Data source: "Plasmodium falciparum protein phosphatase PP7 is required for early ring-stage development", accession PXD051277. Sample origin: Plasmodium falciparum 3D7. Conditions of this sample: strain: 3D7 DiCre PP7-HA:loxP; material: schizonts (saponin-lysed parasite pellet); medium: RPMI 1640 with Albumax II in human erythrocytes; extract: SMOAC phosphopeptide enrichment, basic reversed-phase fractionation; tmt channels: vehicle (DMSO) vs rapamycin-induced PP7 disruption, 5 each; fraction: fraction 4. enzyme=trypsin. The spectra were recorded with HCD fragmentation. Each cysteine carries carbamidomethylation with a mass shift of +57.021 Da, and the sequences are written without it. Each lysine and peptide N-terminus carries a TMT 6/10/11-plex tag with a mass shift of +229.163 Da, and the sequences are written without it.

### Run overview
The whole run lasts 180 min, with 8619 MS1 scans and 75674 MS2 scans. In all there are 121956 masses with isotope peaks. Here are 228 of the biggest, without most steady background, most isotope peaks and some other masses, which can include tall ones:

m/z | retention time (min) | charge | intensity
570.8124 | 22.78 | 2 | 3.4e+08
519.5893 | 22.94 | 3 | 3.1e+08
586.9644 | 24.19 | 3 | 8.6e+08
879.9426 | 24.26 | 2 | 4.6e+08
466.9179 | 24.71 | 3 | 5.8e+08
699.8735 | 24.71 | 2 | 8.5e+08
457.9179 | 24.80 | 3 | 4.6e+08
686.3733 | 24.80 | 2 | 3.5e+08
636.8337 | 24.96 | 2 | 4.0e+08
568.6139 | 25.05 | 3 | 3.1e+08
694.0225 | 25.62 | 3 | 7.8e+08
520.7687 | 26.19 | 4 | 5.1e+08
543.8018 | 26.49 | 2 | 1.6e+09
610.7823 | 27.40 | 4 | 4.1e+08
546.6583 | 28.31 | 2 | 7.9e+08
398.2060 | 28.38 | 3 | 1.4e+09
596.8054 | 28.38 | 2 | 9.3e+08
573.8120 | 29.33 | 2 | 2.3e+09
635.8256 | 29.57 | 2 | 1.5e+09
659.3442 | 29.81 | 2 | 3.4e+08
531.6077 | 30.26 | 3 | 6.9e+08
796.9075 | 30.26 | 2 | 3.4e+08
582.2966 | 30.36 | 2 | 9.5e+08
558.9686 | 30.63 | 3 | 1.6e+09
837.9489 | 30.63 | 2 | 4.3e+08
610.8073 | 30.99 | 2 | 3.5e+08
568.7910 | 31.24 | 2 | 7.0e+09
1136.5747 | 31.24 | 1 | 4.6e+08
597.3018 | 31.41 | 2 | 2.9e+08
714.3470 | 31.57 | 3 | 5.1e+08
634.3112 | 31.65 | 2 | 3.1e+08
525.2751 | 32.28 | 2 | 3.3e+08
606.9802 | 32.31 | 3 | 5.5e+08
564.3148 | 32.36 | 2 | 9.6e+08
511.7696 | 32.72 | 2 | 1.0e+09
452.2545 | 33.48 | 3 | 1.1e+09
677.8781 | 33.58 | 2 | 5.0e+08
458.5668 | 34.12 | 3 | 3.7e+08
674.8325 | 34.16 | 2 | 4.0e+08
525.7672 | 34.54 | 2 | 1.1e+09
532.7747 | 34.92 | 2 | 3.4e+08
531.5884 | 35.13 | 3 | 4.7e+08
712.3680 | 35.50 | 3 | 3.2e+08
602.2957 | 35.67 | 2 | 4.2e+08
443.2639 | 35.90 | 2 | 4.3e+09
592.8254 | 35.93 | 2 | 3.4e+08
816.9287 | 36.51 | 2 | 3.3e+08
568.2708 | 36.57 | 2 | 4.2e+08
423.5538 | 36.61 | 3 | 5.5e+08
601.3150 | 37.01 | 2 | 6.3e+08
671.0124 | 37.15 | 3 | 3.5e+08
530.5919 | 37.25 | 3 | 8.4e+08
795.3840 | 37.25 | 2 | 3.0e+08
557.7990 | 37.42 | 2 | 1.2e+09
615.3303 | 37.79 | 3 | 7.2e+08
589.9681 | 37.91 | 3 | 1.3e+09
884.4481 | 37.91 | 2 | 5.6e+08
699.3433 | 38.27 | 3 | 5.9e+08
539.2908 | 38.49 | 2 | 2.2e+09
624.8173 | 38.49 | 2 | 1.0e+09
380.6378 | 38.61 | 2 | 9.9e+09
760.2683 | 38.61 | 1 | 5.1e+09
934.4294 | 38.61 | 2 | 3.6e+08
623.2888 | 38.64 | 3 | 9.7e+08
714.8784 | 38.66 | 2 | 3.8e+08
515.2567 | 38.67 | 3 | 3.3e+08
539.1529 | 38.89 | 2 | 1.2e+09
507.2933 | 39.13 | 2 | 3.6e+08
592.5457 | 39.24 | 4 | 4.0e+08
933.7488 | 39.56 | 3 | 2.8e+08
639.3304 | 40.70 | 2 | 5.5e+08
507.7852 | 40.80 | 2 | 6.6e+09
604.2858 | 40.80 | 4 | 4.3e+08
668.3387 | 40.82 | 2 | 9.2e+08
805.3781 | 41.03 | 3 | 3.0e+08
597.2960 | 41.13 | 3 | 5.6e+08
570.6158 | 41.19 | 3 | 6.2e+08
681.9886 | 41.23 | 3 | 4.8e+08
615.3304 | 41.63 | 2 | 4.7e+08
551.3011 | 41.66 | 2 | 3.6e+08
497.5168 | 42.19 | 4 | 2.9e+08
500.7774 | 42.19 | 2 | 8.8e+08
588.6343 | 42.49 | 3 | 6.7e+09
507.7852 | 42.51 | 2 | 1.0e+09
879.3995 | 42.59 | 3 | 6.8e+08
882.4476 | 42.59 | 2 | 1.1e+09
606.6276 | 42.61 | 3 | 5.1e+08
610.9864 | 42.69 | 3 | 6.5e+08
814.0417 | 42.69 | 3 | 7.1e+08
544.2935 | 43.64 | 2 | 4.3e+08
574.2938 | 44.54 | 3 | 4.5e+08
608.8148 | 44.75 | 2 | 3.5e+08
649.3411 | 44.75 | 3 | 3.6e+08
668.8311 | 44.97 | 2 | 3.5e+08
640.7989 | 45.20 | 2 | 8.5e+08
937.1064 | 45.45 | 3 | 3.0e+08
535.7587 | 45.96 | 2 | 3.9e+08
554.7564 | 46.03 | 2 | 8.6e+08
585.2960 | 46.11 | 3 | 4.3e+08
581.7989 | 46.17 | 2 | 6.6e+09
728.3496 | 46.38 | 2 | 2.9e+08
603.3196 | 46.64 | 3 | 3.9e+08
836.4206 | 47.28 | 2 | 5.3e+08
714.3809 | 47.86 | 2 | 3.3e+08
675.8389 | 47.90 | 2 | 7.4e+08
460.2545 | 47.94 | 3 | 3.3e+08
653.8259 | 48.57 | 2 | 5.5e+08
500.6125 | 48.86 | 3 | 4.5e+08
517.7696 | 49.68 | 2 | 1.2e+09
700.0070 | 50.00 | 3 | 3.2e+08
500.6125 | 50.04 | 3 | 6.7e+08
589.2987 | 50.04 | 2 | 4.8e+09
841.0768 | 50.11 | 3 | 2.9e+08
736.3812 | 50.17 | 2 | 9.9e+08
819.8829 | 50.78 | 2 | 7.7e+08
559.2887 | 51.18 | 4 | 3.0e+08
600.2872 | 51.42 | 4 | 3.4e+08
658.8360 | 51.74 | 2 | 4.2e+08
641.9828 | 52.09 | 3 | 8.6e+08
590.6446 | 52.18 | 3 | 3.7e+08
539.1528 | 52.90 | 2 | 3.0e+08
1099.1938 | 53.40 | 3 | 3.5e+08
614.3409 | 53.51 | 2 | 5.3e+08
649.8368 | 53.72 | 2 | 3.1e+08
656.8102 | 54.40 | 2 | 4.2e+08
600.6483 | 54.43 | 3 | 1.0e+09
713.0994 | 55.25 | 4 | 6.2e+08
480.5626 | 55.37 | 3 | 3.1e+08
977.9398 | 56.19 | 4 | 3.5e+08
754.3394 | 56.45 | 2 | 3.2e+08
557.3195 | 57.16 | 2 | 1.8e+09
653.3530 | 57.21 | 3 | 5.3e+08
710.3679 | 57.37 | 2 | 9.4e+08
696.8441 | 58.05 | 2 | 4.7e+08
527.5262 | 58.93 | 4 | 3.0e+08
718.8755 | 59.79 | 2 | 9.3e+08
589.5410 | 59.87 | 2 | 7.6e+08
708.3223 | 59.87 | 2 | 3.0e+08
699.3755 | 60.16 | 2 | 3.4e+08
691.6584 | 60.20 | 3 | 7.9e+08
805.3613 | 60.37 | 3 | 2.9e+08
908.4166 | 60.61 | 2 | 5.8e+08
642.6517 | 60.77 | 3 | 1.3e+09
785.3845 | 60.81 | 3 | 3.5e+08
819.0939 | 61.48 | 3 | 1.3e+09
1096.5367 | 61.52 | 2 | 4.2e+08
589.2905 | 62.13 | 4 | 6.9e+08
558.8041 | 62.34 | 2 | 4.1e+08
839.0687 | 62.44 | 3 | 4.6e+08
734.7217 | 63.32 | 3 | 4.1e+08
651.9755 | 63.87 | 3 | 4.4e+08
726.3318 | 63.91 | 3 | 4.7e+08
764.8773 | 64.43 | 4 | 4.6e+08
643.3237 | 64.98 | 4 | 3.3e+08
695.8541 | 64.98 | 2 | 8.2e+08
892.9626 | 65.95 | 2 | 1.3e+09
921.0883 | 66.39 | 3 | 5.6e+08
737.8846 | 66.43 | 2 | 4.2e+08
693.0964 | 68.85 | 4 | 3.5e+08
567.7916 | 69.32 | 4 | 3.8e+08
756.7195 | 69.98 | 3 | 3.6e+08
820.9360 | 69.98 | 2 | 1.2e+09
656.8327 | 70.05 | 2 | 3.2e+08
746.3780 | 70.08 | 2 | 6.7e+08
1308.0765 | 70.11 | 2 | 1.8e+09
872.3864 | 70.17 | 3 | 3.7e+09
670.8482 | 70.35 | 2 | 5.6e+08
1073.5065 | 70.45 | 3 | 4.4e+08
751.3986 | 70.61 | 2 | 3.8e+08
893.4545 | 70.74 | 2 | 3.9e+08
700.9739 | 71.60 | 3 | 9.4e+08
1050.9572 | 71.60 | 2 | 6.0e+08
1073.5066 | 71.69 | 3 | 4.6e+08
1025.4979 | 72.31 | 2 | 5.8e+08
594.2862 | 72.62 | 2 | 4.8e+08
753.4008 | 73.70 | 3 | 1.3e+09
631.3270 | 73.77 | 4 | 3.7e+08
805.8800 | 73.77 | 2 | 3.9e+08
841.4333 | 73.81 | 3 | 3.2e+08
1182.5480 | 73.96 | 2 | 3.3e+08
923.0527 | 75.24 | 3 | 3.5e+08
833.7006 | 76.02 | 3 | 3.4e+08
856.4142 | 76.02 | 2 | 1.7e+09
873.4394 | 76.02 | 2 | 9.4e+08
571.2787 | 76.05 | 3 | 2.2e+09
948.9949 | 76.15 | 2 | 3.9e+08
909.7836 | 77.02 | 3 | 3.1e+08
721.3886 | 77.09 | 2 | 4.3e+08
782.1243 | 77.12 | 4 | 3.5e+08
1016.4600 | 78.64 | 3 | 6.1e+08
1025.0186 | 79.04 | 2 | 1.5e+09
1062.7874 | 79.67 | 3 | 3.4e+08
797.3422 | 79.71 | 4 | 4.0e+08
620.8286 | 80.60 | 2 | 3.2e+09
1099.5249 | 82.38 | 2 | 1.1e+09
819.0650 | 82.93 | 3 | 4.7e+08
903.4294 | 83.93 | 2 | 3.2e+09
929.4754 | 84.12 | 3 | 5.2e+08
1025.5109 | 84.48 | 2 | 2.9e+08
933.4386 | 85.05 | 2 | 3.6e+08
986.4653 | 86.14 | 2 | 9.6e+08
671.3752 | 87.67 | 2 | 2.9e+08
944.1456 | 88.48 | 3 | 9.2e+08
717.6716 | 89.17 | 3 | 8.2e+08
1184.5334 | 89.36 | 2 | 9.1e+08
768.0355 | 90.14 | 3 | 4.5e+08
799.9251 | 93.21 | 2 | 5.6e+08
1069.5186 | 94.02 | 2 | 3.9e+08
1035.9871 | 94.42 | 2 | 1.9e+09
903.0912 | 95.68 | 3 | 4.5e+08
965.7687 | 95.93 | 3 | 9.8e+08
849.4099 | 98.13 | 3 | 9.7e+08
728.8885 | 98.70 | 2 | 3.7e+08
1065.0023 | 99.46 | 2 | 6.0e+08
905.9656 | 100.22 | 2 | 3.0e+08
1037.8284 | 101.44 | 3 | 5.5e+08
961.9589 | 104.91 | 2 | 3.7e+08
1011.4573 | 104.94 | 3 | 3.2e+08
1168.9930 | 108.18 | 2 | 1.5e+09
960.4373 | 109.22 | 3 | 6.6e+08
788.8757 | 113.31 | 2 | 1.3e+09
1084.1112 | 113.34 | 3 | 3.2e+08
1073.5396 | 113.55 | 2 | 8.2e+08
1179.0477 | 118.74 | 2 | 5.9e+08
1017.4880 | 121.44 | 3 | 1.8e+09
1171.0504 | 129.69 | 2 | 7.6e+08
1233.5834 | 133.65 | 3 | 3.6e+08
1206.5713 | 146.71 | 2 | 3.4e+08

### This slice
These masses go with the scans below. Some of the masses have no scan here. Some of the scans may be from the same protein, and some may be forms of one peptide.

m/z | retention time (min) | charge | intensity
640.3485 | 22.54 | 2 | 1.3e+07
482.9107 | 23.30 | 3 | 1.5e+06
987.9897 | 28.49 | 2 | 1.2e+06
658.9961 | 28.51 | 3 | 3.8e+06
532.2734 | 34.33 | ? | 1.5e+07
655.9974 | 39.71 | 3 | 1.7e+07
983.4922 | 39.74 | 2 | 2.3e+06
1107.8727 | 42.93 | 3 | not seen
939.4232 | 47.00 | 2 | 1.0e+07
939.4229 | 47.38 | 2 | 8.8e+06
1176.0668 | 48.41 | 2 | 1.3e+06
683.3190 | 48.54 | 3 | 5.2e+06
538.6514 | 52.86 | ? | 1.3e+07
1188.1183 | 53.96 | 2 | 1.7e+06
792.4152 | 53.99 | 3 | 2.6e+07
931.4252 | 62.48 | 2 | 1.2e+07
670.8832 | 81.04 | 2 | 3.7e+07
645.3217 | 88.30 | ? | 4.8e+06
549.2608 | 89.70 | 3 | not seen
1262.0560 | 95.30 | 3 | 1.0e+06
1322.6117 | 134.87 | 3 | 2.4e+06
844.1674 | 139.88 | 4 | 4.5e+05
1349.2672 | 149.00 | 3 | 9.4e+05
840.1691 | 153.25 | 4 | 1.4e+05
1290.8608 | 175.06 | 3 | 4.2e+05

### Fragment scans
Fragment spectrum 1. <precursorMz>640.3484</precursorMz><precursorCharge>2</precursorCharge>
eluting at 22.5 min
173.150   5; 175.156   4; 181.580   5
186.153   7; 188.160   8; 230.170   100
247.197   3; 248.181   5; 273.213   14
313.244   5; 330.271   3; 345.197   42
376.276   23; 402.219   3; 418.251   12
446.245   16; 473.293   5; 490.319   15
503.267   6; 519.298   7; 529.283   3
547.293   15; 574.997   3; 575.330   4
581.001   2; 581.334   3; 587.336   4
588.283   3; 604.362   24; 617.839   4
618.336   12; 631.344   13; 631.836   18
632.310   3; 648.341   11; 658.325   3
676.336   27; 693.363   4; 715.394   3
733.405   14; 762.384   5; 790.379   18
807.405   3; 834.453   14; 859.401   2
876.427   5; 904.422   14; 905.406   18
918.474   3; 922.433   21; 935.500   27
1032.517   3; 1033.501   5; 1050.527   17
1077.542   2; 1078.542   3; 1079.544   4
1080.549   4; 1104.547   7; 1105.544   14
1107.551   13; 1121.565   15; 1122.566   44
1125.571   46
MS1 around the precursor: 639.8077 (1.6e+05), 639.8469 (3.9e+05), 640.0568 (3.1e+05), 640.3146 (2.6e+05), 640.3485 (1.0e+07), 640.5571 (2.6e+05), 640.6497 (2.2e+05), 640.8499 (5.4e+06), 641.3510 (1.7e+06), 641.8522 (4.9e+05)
What it could be:
1) DTTENNK [99%]
From: Serine-repeat antigen protein 5 (SERA5, Q9TY95)
Labelled peaks: y1 = 376.276; y2 = 490.319; y3 = 604.362; y4 = 733.405; y5 = 834.453; y6 = 935.500; b1 = 345.197; b2 = 446.245; b3 = 547.293; b4 = 676.336; b5 = 790.379; b6 = 904.422; y2-17 = 473.293; y3-17 = 587.336; y4-18 = 715.394; y6-17 = 918.474; b3-18 = 529.283; b4-18 = 658.325; a2 = 418.251; a3 = 519.298; a4 = 648.341; a5 = 762.384; a6 = 876.427; prec-18(2+) = 631.344; prec-17(2+) = 631.836; whole tag = 230.170

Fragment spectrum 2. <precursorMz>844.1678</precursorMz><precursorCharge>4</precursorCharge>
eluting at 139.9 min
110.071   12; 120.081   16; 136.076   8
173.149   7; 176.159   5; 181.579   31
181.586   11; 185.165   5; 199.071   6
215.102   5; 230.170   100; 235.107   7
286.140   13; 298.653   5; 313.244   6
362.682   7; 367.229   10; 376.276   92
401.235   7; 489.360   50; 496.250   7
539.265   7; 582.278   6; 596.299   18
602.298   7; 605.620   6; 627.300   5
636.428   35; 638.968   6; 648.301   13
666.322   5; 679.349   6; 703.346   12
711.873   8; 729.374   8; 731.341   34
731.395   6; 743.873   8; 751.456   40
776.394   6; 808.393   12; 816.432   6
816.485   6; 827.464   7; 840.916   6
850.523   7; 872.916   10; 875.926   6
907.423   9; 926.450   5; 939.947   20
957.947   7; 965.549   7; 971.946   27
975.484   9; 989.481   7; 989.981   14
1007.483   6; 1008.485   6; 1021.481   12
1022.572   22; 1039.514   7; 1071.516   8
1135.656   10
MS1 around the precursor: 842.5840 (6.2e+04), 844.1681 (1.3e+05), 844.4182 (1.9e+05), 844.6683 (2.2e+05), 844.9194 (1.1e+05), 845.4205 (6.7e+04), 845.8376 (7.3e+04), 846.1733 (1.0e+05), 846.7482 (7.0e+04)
What it could be:
1) HNDQM(ox)KEEEES(ph)EVVLGDVDFLK [99%]
From: Putative histone-lysine N-methyltransferase 1 (SET1, C6KTD2)
Labelled peaks: y1 = 376.276; y2 = 489.360; y3 = 636.428; y4 = 751.456; y5 = 850.523; y6 = 965.549; y7 = 1022.572; y8 = 1135.656; b1 = 367.229; b3 = 596.299; b3(2+) = 298.653; b4(2+) = 362.682; b7(2+) = 679.349; b8(2+) = 743.873; b8(3+) = 496.250; b9(2+) = 808.393; b9(3+) = 539.265; b10(2+) = 872.916; b10(3+) = 582.278; b11-98(2+) = 907.423; b12-98(2+) = 971.946; b13-98(2+) = 1021.481; internal DV = 215.102; internal LGD = 286.140; immonium H = 110.071; immonium F = 120.081; whole tag = 230.170

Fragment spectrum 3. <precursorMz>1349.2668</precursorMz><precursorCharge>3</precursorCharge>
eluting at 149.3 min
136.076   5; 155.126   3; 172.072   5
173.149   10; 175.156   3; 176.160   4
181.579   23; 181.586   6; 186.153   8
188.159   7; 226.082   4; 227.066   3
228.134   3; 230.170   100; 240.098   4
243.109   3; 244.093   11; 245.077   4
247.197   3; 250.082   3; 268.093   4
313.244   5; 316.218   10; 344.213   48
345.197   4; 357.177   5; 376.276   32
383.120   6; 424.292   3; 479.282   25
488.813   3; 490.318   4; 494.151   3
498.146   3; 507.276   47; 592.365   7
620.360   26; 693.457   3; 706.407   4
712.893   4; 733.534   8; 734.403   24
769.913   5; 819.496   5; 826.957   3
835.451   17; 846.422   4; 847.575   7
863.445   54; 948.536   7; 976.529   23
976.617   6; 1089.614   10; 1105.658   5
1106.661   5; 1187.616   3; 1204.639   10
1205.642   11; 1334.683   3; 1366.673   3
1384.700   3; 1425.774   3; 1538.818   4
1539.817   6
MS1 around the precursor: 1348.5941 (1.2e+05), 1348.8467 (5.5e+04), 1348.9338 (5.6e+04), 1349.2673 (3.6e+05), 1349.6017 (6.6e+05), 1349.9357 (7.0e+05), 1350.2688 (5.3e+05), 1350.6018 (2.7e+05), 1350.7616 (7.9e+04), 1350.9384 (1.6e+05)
What it could be:
1) NYINEILDES(ph)S(ph)EDDGNVINS(ph)SYEENKK [50%]
2) NYINEILDES(ph)S(ph)EDDGNVINSS(ph)YEENKK [45%]
Localization is not certain.
From: Elongator complex protein 3, putative (PF3D7_1227800, Q8I5E0)
Labelled peaks for the leading candidate: y1 = 376.276; y2 = 733.534; y3 = 847.575; y3(2+) = 424.292; y4 = 976.617; y4(2+) = 488.813; y5 = 1105.658; b1 = 344.213; b2 = 507.276; b3 = 620.360; b4 = 734.403; b5 = 863.445; b6 = 976.529; b7 = 1089.614; b8 = 1204.639; y8-98(2+) = 712.893; y9-98 = 1538.818; y9-98(2+) = 769.913; b5-17 = 846.422; b8-17 = 1187.616; a1 = 316.218; a2 = 479.282; a3 = 592.365; a4 = 706.407; a5 = 835.451; a6 = 948.536; internal GN = 172.072; internal NE-18 = 226.082; internal DE-18 = 227.066; internal IN = 228.134; internal NE = 244.093; internal DE = 245.077; internal INE = 357.177; immonium Y = 136.076; whole tag = 230.170; y5+i = 1106.661; b8+i = 1205.642; y9-98+i = 1539.817

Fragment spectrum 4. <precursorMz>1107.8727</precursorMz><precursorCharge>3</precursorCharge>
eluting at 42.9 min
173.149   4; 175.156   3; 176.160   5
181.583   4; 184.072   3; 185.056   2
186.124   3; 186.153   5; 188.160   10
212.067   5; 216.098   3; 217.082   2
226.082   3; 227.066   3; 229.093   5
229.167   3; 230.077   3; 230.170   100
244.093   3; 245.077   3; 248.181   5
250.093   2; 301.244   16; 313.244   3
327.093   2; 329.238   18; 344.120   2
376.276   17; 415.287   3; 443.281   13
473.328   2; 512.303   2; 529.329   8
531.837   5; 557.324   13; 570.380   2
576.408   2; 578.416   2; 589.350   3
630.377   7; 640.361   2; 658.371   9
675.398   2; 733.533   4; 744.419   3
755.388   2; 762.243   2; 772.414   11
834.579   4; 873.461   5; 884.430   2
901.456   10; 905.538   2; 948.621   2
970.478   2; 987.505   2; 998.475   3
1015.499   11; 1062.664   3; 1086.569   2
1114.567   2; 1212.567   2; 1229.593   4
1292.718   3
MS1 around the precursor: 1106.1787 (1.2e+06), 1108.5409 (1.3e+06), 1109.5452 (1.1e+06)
What it could be:
1) VNNTNENVDEDNNDNVDDNNTKK [99%]
From: Uncharacterized protein (PF3D7_1136200, Q8II02)
Labelled peaks: y1 = 376.276; y2 = 733.533; y3 = 834.579; y4 = 948.621; y5 = 1062.664; y5(2+) = 531.837; y6(2+) = 589.350; y7 = 1292.718; b1 = 329.238; b2 = 443.281; b3 = 557.324; b4 = 658.371; b5 = 772.414; b6 = 901.456; b7 = 1015.499; b8 = 1114.567; b9 = 1229.593; y9-18(2+) = 744.419; b4-18 = 640.361; b5-17 = 755.388; b6-17 = 884.430; b7-17 = 998.475; b9-17 = 1212.567; a1 = 301.244; a2 = 415.287; a3 = 529.329; a4 = 630.377; a6 = 873.461; a7 = 987.505; a8 = 1086.569; internal NT = 216.098; internal DE-28 = 217.082; internal NE-18 = 226.082; internal DE-18 = 227.066; internal NN = 229.093; internal DN = 230.077; internal NE = 244.093; internal DE = 245.077; internal DNN = 344.120; whole tag = 230.170

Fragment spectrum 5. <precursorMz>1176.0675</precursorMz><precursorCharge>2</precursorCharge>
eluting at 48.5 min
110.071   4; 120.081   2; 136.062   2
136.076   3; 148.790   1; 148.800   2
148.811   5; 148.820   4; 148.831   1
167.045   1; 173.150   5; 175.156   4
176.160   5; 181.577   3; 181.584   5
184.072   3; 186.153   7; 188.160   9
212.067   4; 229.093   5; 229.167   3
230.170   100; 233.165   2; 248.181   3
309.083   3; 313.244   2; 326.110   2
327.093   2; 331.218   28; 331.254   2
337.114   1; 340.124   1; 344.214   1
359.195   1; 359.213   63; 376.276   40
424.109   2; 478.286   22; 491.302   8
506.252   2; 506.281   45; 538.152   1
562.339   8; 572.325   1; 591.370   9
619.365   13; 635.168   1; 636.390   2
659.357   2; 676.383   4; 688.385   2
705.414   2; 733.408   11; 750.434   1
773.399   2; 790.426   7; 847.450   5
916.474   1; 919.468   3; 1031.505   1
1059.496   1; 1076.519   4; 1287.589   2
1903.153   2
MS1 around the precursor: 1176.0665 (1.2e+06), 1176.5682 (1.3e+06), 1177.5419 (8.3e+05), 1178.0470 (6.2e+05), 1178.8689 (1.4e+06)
What it could be:
1) EFINNNDNNQENNADK [99%]
From: Putative histone-lysine N-methyltransferase 1 (SET1, C6KTD2)
Labelled peaks: y1 = 376.276; y2 = 491.302; y3 = 562.339; y4 = 676.383; y5 = 790.426; y6 = 919.468; b1 = 359.213; b2 = 506.281; b3 = 619.365; b4 = 733.408; b5 = 847.450; b7 = 1076.519; y4-17 = 659.357; y5-17 = 773.399; b7-17 = 1059.496; b9-17 = 1287.589; a1 = 331.218; a2 = 478.286; a3 = 591.370; a4 = 705.414; internal NN = 229.093; immonium F = 120.081; whole tag = 230.170

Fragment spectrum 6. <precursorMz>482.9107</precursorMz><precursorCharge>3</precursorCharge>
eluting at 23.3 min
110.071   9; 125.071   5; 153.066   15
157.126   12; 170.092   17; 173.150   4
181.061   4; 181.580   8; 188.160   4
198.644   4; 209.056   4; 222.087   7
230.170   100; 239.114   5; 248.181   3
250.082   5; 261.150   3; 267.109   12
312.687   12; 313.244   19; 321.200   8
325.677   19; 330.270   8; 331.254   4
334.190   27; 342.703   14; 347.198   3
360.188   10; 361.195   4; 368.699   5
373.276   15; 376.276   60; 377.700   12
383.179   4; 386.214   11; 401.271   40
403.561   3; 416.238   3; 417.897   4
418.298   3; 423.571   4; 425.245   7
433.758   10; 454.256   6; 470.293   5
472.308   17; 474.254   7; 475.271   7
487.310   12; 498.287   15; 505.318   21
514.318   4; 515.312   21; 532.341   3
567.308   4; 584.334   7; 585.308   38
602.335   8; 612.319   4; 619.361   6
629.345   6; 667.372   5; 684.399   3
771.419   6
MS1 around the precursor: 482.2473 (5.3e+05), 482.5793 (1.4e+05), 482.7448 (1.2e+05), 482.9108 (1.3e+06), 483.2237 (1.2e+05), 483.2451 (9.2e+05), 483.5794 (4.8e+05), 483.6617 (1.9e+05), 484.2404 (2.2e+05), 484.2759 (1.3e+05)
What it could be: unidentified

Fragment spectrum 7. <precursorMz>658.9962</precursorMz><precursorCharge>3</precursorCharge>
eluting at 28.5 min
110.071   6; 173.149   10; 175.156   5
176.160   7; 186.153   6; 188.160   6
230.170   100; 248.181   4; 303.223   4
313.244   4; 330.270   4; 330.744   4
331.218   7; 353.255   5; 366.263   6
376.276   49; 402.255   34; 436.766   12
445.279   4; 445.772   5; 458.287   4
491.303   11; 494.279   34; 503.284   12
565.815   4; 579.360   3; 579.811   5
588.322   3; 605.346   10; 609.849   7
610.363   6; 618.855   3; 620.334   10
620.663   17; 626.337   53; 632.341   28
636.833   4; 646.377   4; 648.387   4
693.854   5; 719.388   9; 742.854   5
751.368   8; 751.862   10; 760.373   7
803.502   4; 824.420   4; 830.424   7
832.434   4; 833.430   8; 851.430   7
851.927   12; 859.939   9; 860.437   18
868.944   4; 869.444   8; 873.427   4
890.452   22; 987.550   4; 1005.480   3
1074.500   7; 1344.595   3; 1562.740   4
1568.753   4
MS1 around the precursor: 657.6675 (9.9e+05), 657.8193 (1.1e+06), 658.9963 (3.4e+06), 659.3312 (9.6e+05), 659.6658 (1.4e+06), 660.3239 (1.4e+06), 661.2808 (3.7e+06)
What it could be:
1) TKDS(ph)DGNNNDK [99%]
From: Putative histone-lysine N-methyltransferase 1 (SET1, C6KTD2)
Labelled peaks: y1 = 376.276; y2 = 491.303; y3 = 605.346; y4 = 719.388; y5 = 833.430; y6 = 890.452; y7 = 1005.480; b1 = 331.218; b3 = 803.502; b3(2+) = 402.255; y3-17 = 588.322; y6-17 = 873.427; y8-98 = 1074.500; b4-98(2+) = 436.766; b5-98 = 987.550; b5-98(2+) = 494.279; b7-98(2+) = 579.811; b8-98(2+) = 636.833; b9-98(2+) = 693.854; b10-98(2+) = 751.368; a1 = 303.223; prec-98(3+) = 626.337; whole tag = 230.170

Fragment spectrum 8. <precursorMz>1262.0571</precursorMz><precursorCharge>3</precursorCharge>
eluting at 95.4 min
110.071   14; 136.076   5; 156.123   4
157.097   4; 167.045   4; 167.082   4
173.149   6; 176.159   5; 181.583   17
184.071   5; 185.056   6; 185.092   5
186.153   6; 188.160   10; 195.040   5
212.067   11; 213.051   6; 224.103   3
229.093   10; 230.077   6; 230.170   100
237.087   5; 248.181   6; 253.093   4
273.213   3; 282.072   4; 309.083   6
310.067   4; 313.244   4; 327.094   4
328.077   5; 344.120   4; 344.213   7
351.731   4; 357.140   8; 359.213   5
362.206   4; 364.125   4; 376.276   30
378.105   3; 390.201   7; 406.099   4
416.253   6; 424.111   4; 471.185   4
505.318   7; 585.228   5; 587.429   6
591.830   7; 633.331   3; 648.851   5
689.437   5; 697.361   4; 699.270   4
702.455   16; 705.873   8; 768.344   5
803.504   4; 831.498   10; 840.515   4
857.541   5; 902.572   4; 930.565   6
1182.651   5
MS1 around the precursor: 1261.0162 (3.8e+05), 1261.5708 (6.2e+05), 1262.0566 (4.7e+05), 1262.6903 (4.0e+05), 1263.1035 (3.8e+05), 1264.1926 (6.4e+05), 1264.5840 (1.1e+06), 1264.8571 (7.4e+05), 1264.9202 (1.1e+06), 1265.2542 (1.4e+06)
What it could be: unassigned

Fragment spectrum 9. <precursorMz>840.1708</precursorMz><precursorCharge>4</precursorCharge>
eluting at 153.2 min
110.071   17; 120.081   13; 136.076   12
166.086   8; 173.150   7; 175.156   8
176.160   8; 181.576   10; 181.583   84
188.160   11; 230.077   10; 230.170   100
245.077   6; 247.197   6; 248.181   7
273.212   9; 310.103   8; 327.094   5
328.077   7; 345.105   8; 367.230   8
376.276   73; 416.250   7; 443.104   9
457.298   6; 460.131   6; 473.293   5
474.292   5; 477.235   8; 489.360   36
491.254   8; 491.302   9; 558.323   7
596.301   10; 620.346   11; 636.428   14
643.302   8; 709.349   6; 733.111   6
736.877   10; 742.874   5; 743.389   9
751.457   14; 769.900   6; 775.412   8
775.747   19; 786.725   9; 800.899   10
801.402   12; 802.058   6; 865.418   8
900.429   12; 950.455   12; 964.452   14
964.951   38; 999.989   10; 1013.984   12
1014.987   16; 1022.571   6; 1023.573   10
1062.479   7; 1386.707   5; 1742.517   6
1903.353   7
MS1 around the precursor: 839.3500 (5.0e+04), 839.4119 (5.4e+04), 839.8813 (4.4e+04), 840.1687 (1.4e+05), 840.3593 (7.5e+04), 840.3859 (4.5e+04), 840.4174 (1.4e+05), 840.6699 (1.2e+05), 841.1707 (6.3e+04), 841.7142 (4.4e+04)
Relative to scan 2, this peptide measures about 15.99 Da lighter. Shared peaks include scan 2's b1, b3, y1, y2, y3, y4 and y7.
What it could be:
1) HNDQMKEEEES(ph)EVVLGDVDFLK [90%]
From: Putative histone-lysine N-methyltransferase 1 (SET1, C6KTD2)
Labelled peaks: y1 = 376.276; y2 = 489.360; y3 = 636.428; y4 = 751.457; y7 = 1022.571; b1 = 367.230; b3 = 596.301; b13(2+) = 1062.479; y15-18(2+) = 999.989; immonium H = 110.071; immonium F = 120.081; whole tag = 230.170

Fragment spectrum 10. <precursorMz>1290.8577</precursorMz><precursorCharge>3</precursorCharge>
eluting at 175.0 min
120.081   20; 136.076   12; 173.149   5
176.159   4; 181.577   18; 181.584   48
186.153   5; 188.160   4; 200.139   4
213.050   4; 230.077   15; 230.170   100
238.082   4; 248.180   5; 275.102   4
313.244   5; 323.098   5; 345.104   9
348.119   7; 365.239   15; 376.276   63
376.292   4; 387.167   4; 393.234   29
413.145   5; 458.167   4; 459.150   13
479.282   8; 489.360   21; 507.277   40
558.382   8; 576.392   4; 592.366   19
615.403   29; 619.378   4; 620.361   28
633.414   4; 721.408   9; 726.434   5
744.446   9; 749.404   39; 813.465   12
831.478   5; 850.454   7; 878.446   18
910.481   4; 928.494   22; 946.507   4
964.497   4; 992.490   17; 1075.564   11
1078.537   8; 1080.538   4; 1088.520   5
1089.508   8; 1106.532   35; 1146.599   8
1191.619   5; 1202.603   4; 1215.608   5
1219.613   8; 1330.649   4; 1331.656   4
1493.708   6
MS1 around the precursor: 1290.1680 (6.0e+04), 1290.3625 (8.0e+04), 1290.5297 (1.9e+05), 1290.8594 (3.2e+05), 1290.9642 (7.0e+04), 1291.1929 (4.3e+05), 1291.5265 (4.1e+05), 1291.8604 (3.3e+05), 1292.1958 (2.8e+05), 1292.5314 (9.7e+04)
What it could be:
1) YNIEENNINDDNMFQY(ph)S(ph)DAFDS(ph)EGSIK [55%]
2) YNIEENNINDDNMFQY(ph)S(ph)DAFDSEGS(ph)IK [35%]
3) something else [10%]
Localization is not certain.
From: Putative histone-lysine N-methyltransferase 1 (SET1, C6KTD2)
Labelled peaks for the leading candidate: y1 = 376.276; y2 = 489.360; y3 = 576.392; y4 = 633.414; b1 = 393.234; b2 = 507.277; b3 = 620.361; b4 = 749.404; b5 = 878.446; b6 = 992.490; b7 = 1106.532; b8 = 1219.613; y3-18 = 558.382; y4-18 = 615.403; y5-18 = 744.446; y6-98 = 831.478; y7-98 = 946.507; b7-18 = 1088.520; b7-17 = 1089.508; a1 = 365.239; a2 = 479.282; a3 = 592.366; a4 = 721.408; a5 = 850.454; a6 = 964.497; a7 = 1078.537; a8 = 1191.619; internal ND = 230.077; internal NDD = 345.104; internal NDDN = 459.150; immonium F = 120.081; immonium Y = 136.076; whole tag = 230.170

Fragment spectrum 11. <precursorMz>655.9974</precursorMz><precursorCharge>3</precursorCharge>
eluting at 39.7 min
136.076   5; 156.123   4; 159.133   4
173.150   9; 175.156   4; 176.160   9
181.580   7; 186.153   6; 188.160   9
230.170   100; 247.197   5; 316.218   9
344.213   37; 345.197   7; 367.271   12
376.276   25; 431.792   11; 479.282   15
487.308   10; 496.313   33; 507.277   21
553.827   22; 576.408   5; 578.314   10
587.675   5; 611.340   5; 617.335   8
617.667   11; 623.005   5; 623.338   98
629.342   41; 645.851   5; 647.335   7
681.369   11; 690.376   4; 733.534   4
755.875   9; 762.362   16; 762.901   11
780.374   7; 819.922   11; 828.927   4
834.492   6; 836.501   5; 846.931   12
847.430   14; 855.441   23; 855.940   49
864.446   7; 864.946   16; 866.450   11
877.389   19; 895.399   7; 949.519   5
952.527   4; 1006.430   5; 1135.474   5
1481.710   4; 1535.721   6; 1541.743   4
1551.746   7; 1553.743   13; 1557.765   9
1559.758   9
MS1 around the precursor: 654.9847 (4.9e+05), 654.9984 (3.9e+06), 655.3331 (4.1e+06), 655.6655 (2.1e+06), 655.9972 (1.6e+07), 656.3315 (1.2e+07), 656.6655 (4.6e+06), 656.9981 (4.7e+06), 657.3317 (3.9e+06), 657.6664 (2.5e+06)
What it could be:
1) NYAS(ph)DDEEKK [99%]
From: Putative histone-lysine N-methyltransferase 1 (SET1, C6KTD2)
Labelled peaks: y1 = 376.276; y2 = 733.534; y2(2+) = 367.271; y3(2+) = 431.792; y4(2+) = 496.313; y5(2+) = 553.827; y6(2+) = 611.340; b1 = 344.213; b2 = 507.277; b3 = 578.314; y4-18(2+) = 487.308; y7-98(2+) = 645.851; y8-98(2+) = 681.369; y9-98(2+) = 762.901; b4-98 = 647.335; b5-98 = 762.362; b6-98 = 877.389; b7-98 = 1006.430; b8-98 = 1135.474; a1 = 316.218; a2 = 479.282; prec-98(3+) = 623.338; immonium Y = 136.076; whole tag = 230.170

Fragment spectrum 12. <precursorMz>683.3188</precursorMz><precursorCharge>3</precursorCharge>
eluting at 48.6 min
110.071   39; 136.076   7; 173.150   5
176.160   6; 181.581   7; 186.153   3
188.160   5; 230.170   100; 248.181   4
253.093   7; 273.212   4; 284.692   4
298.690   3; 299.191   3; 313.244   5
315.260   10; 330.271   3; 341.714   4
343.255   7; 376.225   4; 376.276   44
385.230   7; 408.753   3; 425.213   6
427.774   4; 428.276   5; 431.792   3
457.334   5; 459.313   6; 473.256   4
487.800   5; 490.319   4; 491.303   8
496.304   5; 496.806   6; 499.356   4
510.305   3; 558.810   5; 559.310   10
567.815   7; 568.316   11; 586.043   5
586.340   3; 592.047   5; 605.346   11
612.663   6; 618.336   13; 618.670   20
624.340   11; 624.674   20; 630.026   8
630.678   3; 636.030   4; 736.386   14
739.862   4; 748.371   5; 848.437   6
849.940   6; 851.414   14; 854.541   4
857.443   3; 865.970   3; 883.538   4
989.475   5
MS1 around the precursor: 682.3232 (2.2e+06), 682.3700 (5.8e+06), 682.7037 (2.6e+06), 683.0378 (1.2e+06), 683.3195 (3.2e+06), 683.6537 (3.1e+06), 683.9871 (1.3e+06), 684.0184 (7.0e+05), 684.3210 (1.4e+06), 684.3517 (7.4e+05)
What it could be:
1) IRS(ph)NS(ph)LHDMNDK [99%]
From: Putative histone-lysine N-methyltransferase 1 (SET1, C6KTD2)
Labelled peaks: y1 = 376.276; y2 = 491.303; y3 = 605.346; y4 = 736.386; y5 = 851.414; b1 = 343.255; b2 = 499.356; b3-98(2+) = 284.692; b4-98(2+) = 341.714; b5-98(2+) = 425.213; a1 = 315.260; immonium H = 110.071; whole tag = 230.170

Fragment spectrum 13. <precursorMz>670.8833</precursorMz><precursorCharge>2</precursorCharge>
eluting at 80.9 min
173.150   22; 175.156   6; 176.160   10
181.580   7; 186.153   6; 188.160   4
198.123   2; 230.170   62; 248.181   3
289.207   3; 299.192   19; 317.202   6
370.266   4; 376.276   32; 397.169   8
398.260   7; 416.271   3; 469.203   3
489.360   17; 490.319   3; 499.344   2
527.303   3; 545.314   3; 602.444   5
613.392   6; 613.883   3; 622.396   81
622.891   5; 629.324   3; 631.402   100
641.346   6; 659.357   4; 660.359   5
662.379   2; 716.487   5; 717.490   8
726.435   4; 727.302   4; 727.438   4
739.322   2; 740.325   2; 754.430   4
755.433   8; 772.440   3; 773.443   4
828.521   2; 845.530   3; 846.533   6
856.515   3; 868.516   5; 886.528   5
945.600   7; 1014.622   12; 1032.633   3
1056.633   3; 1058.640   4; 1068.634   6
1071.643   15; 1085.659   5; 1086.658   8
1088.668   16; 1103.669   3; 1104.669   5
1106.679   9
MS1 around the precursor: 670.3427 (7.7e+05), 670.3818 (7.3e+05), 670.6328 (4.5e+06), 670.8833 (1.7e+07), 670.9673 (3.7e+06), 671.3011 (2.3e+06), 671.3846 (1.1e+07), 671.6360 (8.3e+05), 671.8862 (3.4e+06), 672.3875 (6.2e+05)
What it could be:
1) S(ph)VENLIK [50%]
2) S(ph)VENIIK [50%]
Mass alone cannot separate the I and L versions.
From: Putative histone-lysine N-methyltransferase 1 (SET1, C6KTD2)
Labelled peaks for the leading candidate: y1 = 376.276; y2 = 489.360; y3 = 602.444; y4 = 716.487; y5 = 845.530; b1 = 397.169; b4 = 739.322; b2-98 = 398.260; b3-98 = 527.303; b4-98 = 641.346; b5-98 = 754.430; whole tag = 230.170

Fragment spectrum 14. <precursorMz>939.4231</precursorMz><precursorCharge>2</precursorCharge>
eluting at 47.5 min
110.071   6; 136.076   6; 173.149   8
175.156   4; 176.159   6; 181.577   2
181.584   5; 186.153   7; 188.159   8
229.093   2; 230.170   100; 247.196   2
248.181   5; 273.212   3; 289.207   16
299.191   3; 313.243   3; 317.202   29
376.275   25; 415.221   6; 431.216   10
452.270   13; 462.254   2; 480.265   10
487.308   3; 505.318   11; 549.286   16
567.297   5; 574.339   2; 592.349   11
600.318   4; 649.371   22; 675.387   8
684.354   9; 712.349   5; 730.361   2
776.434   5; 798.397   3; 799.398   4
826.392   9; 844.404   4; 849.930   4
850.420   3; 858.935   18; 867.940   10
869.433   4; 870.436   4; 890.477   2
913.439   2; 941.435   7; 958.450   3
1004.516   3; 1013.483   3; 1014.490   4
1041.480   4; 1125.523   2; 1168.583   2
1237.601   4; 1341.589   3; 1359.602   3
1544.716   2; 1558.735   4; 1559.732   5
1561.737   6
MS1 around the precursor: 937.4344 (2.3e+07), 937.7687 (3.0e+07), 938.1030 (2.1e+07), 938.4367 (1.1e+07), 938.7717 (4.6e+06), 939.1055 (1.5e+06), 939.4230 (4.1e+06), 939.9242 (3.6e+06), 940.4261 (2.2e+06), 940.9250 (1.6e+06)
What it could be:
1) SYSYNNT(ph)M(ox)SEK [95%]
From: Putative histone-lysine N-methyltransferase 1 (SET1, C6KTD2)
Labelled peaks: y1 = 376.275; y2 = 505.318; y3 = 592.349; b1 = 317.202; b2 = 480.265; b3 = 567.297; b4 = 730.361; b5 = 844.404; b6 = 958.450; y2-18 = 487.308; y3-18 = 574.339; y4-64 = 675.387; b2-18 = 462.254; b3-18 = 549.286; b4-18 = 712.349; b5-18 = 826.392; b7-98 = 1041.480; a1 = 289.207; a2 = 452.270; immonium Y = 136.076; whole tag = 230.170

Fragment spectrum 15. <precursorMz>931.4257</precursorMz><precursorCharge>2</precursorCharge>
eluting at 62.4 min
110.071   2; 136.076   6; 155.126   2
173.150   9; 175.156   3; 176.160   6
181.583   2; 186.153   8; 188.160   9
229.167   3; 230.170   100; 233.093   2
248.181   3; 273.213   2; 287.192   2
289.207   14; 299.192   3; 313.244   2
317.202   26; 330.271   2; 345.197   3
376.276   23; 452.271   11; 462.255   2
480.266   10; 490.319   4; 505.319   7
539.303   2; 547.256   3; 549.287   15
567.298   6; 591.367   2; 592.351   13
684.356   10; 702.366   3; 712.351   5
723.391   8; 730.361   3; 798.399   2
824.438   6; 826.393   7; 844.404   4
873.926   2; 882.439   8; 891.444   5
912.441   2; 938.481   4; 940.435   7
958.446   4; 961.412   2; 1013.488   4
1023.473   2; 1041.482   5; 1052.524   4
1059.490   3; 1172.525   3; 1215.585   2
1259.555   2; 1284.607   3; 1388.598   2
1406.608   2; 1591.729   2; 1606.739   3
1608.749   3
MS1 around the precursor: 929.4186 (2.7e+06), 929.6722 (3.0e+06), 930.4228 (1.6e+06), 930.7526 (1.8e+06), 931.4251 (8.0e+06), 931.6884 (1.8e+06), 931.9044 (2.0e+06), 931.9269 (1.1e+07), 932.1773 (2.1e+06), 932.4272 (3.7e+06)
Compared with scan 14, the neutral mass is about 15.99 Da lighter. Recurring here: scan 14's b1, b2, y1, y2 and y3.
What it could be:
1) SYS(ph)YNNTMSEK [99%]
From: Putative histone-lysine N-methyltransferase 1 (SET1, C6KTD2)
Labelled peaks: y1 = 376.276; y2 = 505.319; y3 = 592.351; y4 = 723.391; y5 = 824.438; y6 = 938.481; y7 = 1052.524; y8 = 1215.585; b1 = 317.202; b2 = 480.266; y9-98 = 1284.607; b2-18 = 462.255; b3-98 = 549.287; b4-98 = 712.351; b5-98 = 826.393; b6-98 = 940.435; b7-98 = 1041.482; b8-98 = 1172.525; b9-98 = 1259.555; b10-98 = 1388.598; a1 = 289.207; a2 = 452.271; prec-98(2+) = 882.439; immonium Y = 136.076; whole tag = 230.170

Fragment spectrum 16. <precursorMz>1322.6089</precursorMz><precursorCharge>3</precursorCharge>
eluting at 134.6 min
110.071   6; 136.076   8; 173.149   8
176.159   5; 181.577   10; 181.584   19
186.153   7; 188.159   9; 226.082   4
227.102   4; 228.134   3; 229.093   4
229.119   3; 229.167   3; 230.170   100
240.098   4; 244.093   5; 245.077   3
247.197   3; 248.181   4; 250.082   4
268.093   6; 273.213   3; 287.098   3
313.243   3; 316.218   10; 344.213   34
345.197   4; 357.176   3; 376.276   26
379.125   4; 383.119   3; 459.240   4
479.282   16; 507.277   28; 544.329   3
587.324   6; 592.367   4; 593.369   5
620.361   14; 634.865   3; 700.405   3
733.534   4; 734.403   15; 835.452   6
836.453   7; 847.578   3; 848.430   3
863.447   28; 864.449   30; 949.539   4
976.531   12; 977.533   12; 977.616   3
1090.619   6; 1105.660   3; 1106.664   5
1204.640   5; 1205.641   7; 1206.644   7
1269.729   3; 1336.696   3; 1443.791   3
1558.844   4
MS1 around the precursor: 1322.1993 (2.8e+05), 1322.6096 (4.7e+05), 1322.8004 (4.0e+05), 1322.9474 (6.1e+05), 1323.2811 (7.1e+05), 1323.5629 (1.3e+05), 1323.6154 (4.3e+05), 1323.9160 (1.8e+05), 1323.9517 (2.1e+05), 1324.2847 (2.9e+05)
What it could be:
1) NYINEILDES(ph)S(ph)EDDGNVINSSYEENKK [20%]
2) NYINEILDESSEDDGNVINS(ph)S(ph)YEENKK [15%]
3) NYINEILDES(ph)SEDDGNVINSS(ph)YEENKK [10%]
4) NYINEILDES(ph)SEDDGNVINS(ph)SYEENKK [10%]
5) something else [45%]
Localization is not certain.
From: Elongator complex protein 3, putative (PF3D7_1227800, Q8I5E0), if the peptide is right
Labelled peaks for the leading candidate: y1 = 376.276; y2 = 733.534; y3 = 847.578; y5 = 1105.660; y6(2+) = 634.865; b1 = 344.213; b2 = 507.277; b3 = 620.361; b4 = 734.403; b5 = 863.447; b6 = 976.531; b8 = 1204.640; y5-18(2+) = 544.329; a1 = 316.218; a2 = 479.282; a3 = 592.367; a5 = 835.452; internal DGN = 287.098; internal INE = 357.176; immonium Y = 136.076; whole tag = 230.170; b5+i = 864.449; b6+i = 977.533; b8+i = 1205.641; b8+2i = 1206.644

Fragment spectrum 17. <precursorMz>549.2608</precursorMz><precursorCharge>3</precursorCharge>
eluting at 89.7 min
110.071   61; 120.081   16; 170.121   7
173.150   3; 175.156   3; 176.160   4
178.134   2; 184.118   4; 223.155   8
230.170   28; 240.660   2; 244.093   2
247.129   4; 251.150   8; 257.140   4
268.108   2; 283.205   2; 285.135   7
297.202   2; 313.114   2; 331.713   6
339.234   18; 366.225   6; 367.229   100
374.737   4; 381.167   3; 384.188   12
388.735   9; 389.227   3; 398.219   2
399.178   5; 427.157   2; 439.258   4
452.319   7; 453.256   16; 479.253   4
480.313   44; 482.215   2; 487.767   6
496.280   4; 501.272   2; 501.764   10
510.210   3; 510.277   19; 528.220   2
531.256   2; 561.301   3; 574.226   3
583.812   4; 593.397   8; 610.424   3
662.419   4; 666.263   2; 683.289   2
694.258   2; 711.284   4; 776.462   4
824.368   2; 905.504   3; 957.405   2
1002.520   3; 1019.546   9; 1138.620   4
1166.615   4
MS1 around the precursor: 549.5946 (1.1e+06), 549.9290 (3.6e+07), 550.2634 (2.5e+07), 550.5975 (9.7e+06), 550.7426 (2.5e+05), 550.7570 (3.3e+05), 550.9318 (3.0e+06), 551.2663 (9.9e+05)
What it could be: no confident match

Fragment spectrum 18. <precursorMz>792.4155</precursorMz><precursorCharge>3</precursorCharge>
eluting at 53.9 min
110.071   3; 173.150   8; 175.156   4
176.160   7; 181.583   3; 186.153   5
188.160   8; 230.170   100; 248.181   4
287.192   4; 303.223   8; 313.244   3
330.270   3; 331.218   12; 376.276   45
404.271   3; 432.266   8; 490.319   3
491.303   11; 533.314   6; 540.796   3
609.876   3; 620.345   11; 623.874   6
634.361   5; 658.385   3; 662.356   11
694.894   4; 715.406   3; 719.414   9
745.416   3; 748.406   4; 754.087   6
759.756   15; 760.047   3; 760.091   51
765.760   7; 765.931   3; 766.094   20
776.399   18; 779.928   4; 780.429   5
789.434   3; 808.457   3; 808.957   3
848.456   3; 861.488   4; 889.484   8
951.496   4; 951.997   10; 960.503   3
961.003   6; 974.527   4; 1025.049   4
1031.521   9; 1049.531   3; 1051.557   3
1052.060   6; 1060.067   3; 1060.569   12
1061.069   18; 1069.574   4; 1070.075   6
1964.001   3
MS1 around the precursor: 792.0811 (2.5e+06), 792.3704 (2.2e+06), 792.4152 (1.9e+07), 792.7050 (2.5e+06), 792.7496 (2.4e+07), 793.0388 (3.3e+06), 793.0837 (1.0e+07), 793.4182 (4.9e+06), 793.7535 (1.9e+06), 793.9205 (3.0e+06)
What it could be:
1) TTTENIKS(ph)NEVEDK [99%]
From: Putative histone-lysine N-methyltransferase 1 (SET1, C6KTD2)
Labelled peaks: y1 = 376.276; y2 = 491.303; y3 = 620.345; y4 = 719.414; y5 = 848.456; b1 = 331.218; b2 = 432.266; b3 = 533.314; b4 = 662.356; b5 = 776.399; b6 = 889.484; b7(2+) = 623.874; y7-98 = 1031.521; y8-98(2+) = 694.894; y10-98(2+) = 808.457; b8-98(2+) = 658.385; b9-98(2+) = 715.406; b10-98(2+) = 779.928; b13-98(2+) = 951.496; a1 = 303.223; a2 = 404.271; a4 = 634.361; a5 = 748.406; a6 = 861.488; prec-98(3+) = 759.756; whole tag = 230.170; b10-98(2+)+i = 780.429; y10-98(2+)+i = 808.957

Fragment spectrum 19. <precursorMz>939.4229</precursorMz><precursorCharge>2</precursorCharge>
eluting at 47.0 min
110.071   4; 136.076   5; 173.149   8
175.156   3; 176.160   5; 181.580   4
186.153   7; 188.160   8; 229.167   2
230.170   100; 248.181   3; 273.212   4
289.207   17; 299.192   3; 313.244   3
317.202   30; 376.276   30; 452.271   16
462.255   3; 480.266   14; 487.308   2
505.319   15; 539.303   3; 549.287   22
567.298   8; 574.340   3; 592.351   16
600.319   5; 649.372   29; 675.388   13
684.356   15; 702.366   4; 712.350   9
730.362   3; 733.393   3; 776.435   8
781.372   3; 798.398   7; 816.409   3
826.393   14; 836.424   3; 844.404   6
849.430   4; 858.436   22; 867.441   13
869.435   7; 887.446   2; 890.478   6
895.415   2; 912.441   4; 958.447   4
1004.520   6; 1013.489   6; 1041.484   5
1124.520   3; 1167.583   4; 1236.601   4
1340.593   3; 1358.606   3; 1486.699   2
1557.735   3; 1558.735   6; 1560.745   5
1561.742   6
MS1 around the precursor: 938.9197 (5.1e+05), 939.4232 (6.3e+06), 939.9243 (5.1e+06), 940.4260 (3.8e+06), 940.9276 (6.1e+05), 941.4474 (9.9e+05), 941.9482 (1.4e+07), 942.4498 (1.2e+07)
The same precursor as scan 14. Shared peaks include scan 14's b2, b3, b4, b5, b6, y1, y2 and y3.
What it could be:
1) SYSYNNT(ph)M(ox)SEK [95%]
From: Putative histone-lysine N-methyltransferase 1 (SET1, C6KTD2)
Labelled peaks: y1 = 376.276; y2 = 505.319; y3 = 592.351; b1 = 317.202; b2 = 480.266; b3 = 567.298; b4 = 730.362; b5 = 844.404; b6 = 958.447; y2-18 = 487.308; y3-18 = 574.340; y4-64 = 675.388; b2-18 = 462.255; b3-18 = 549.287; b4-18 = 712.350; b5-18 = 826.393; b7-98 = 1041.484; a1 = 289.207; a2 = 452.271; a3 = 539.303; a4 = 702.366; a5 = 816.409; immonium Y = 136.076; whole tag = 230.170

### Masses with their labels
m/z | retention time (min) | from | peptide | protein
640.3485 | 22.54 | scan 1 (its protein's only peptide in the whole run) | DTTENNK | SERA5 (rests on one peptide)
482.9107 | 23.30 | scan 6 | unknown | -
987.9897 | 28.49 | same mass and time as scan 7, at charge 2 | TKDS(ph)DGNNNDK | SET1
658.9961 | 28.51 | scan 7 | TKDS(ph)DGNNNDK | SET1
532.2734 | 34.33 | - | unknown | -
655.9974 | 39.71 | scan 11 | NYAS(ph)DDEEKK | SET1
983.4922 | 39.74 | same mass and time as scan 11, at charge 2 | NYAS(ph)DDEEKK | SET1
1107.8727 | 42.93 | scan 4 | VNNTNENVDEDNNDNVDDNNTKK | Uncharacterized protein (Q8II02)
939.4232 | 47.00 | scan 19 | SYSYNNT(ph)M(ox)SEK | SET1
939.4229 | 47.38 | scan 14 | SYSYNNT(ph)M(ox)SEK | SET1
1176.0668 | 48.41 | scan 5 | EFINNNDNNQENNADK | SET1
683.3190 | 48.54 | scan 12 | IRS(ph)NS(ph)LHDMNDK | SET1
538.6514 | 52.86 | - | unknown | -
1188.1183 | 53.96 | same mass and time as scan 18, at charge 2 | TTTENIKS(ph)NEVEDK | SET1
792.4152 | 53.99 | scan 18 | TTTENIKS(ph)NEVEDK | SET1
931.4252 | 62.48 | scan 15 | SYS(ph)YNNTMSEK | SET1
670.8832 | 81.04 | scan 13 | S(ph)VENLIK (I or L uncertain) | SET1
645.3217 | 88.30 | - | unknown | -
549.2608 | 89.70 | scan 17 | unknown | -
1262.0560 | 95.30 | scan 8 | unknown | -
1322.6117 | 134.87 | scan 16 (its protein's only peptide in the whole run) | NYINEILDES(ph)S(ph)EDDGNVINSSYEENKK (only a guess) | Elongator complex protein 3, putative (Q8I5E0), if the peptide is right (rests on one peptide)
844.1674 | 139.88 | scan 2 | HNDQM(ox)KEEEES(ph)EVVLGDVDFLK | SET1
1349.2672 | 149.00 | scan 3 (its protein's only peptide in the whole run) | NYINEILDES(ph)S(ph)EDDGNVINS(ph)SYEENKK (site uncertain) | Elongator complex protein 3, putative (Q8I5E0) (rests on one peptide)
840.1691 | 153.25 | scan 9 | HNDQMKEEEES(ph)EVVLGDVDFLK | SET1
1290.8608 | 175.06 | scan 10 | YNIEENNINDDNMFQY(ph)S(ph)DAFDS(ph)EGSIK (site uncertain) | SET1

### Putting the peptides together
- Scans 2, 5, 7, 9, 10, 11, 12, 13, 14, 15, 18 and 19: 9 peptides of Putative histone-lysine N-methyltransferase 1 (SET1, C6KTD2). These scans cover residues 3665-3676, 3776-3786, 4253-4266, 4467-4493, 4645-4666, 5116-5131, 5450-5460, 5982-5988 and 6218-6227 of its 6753 residues.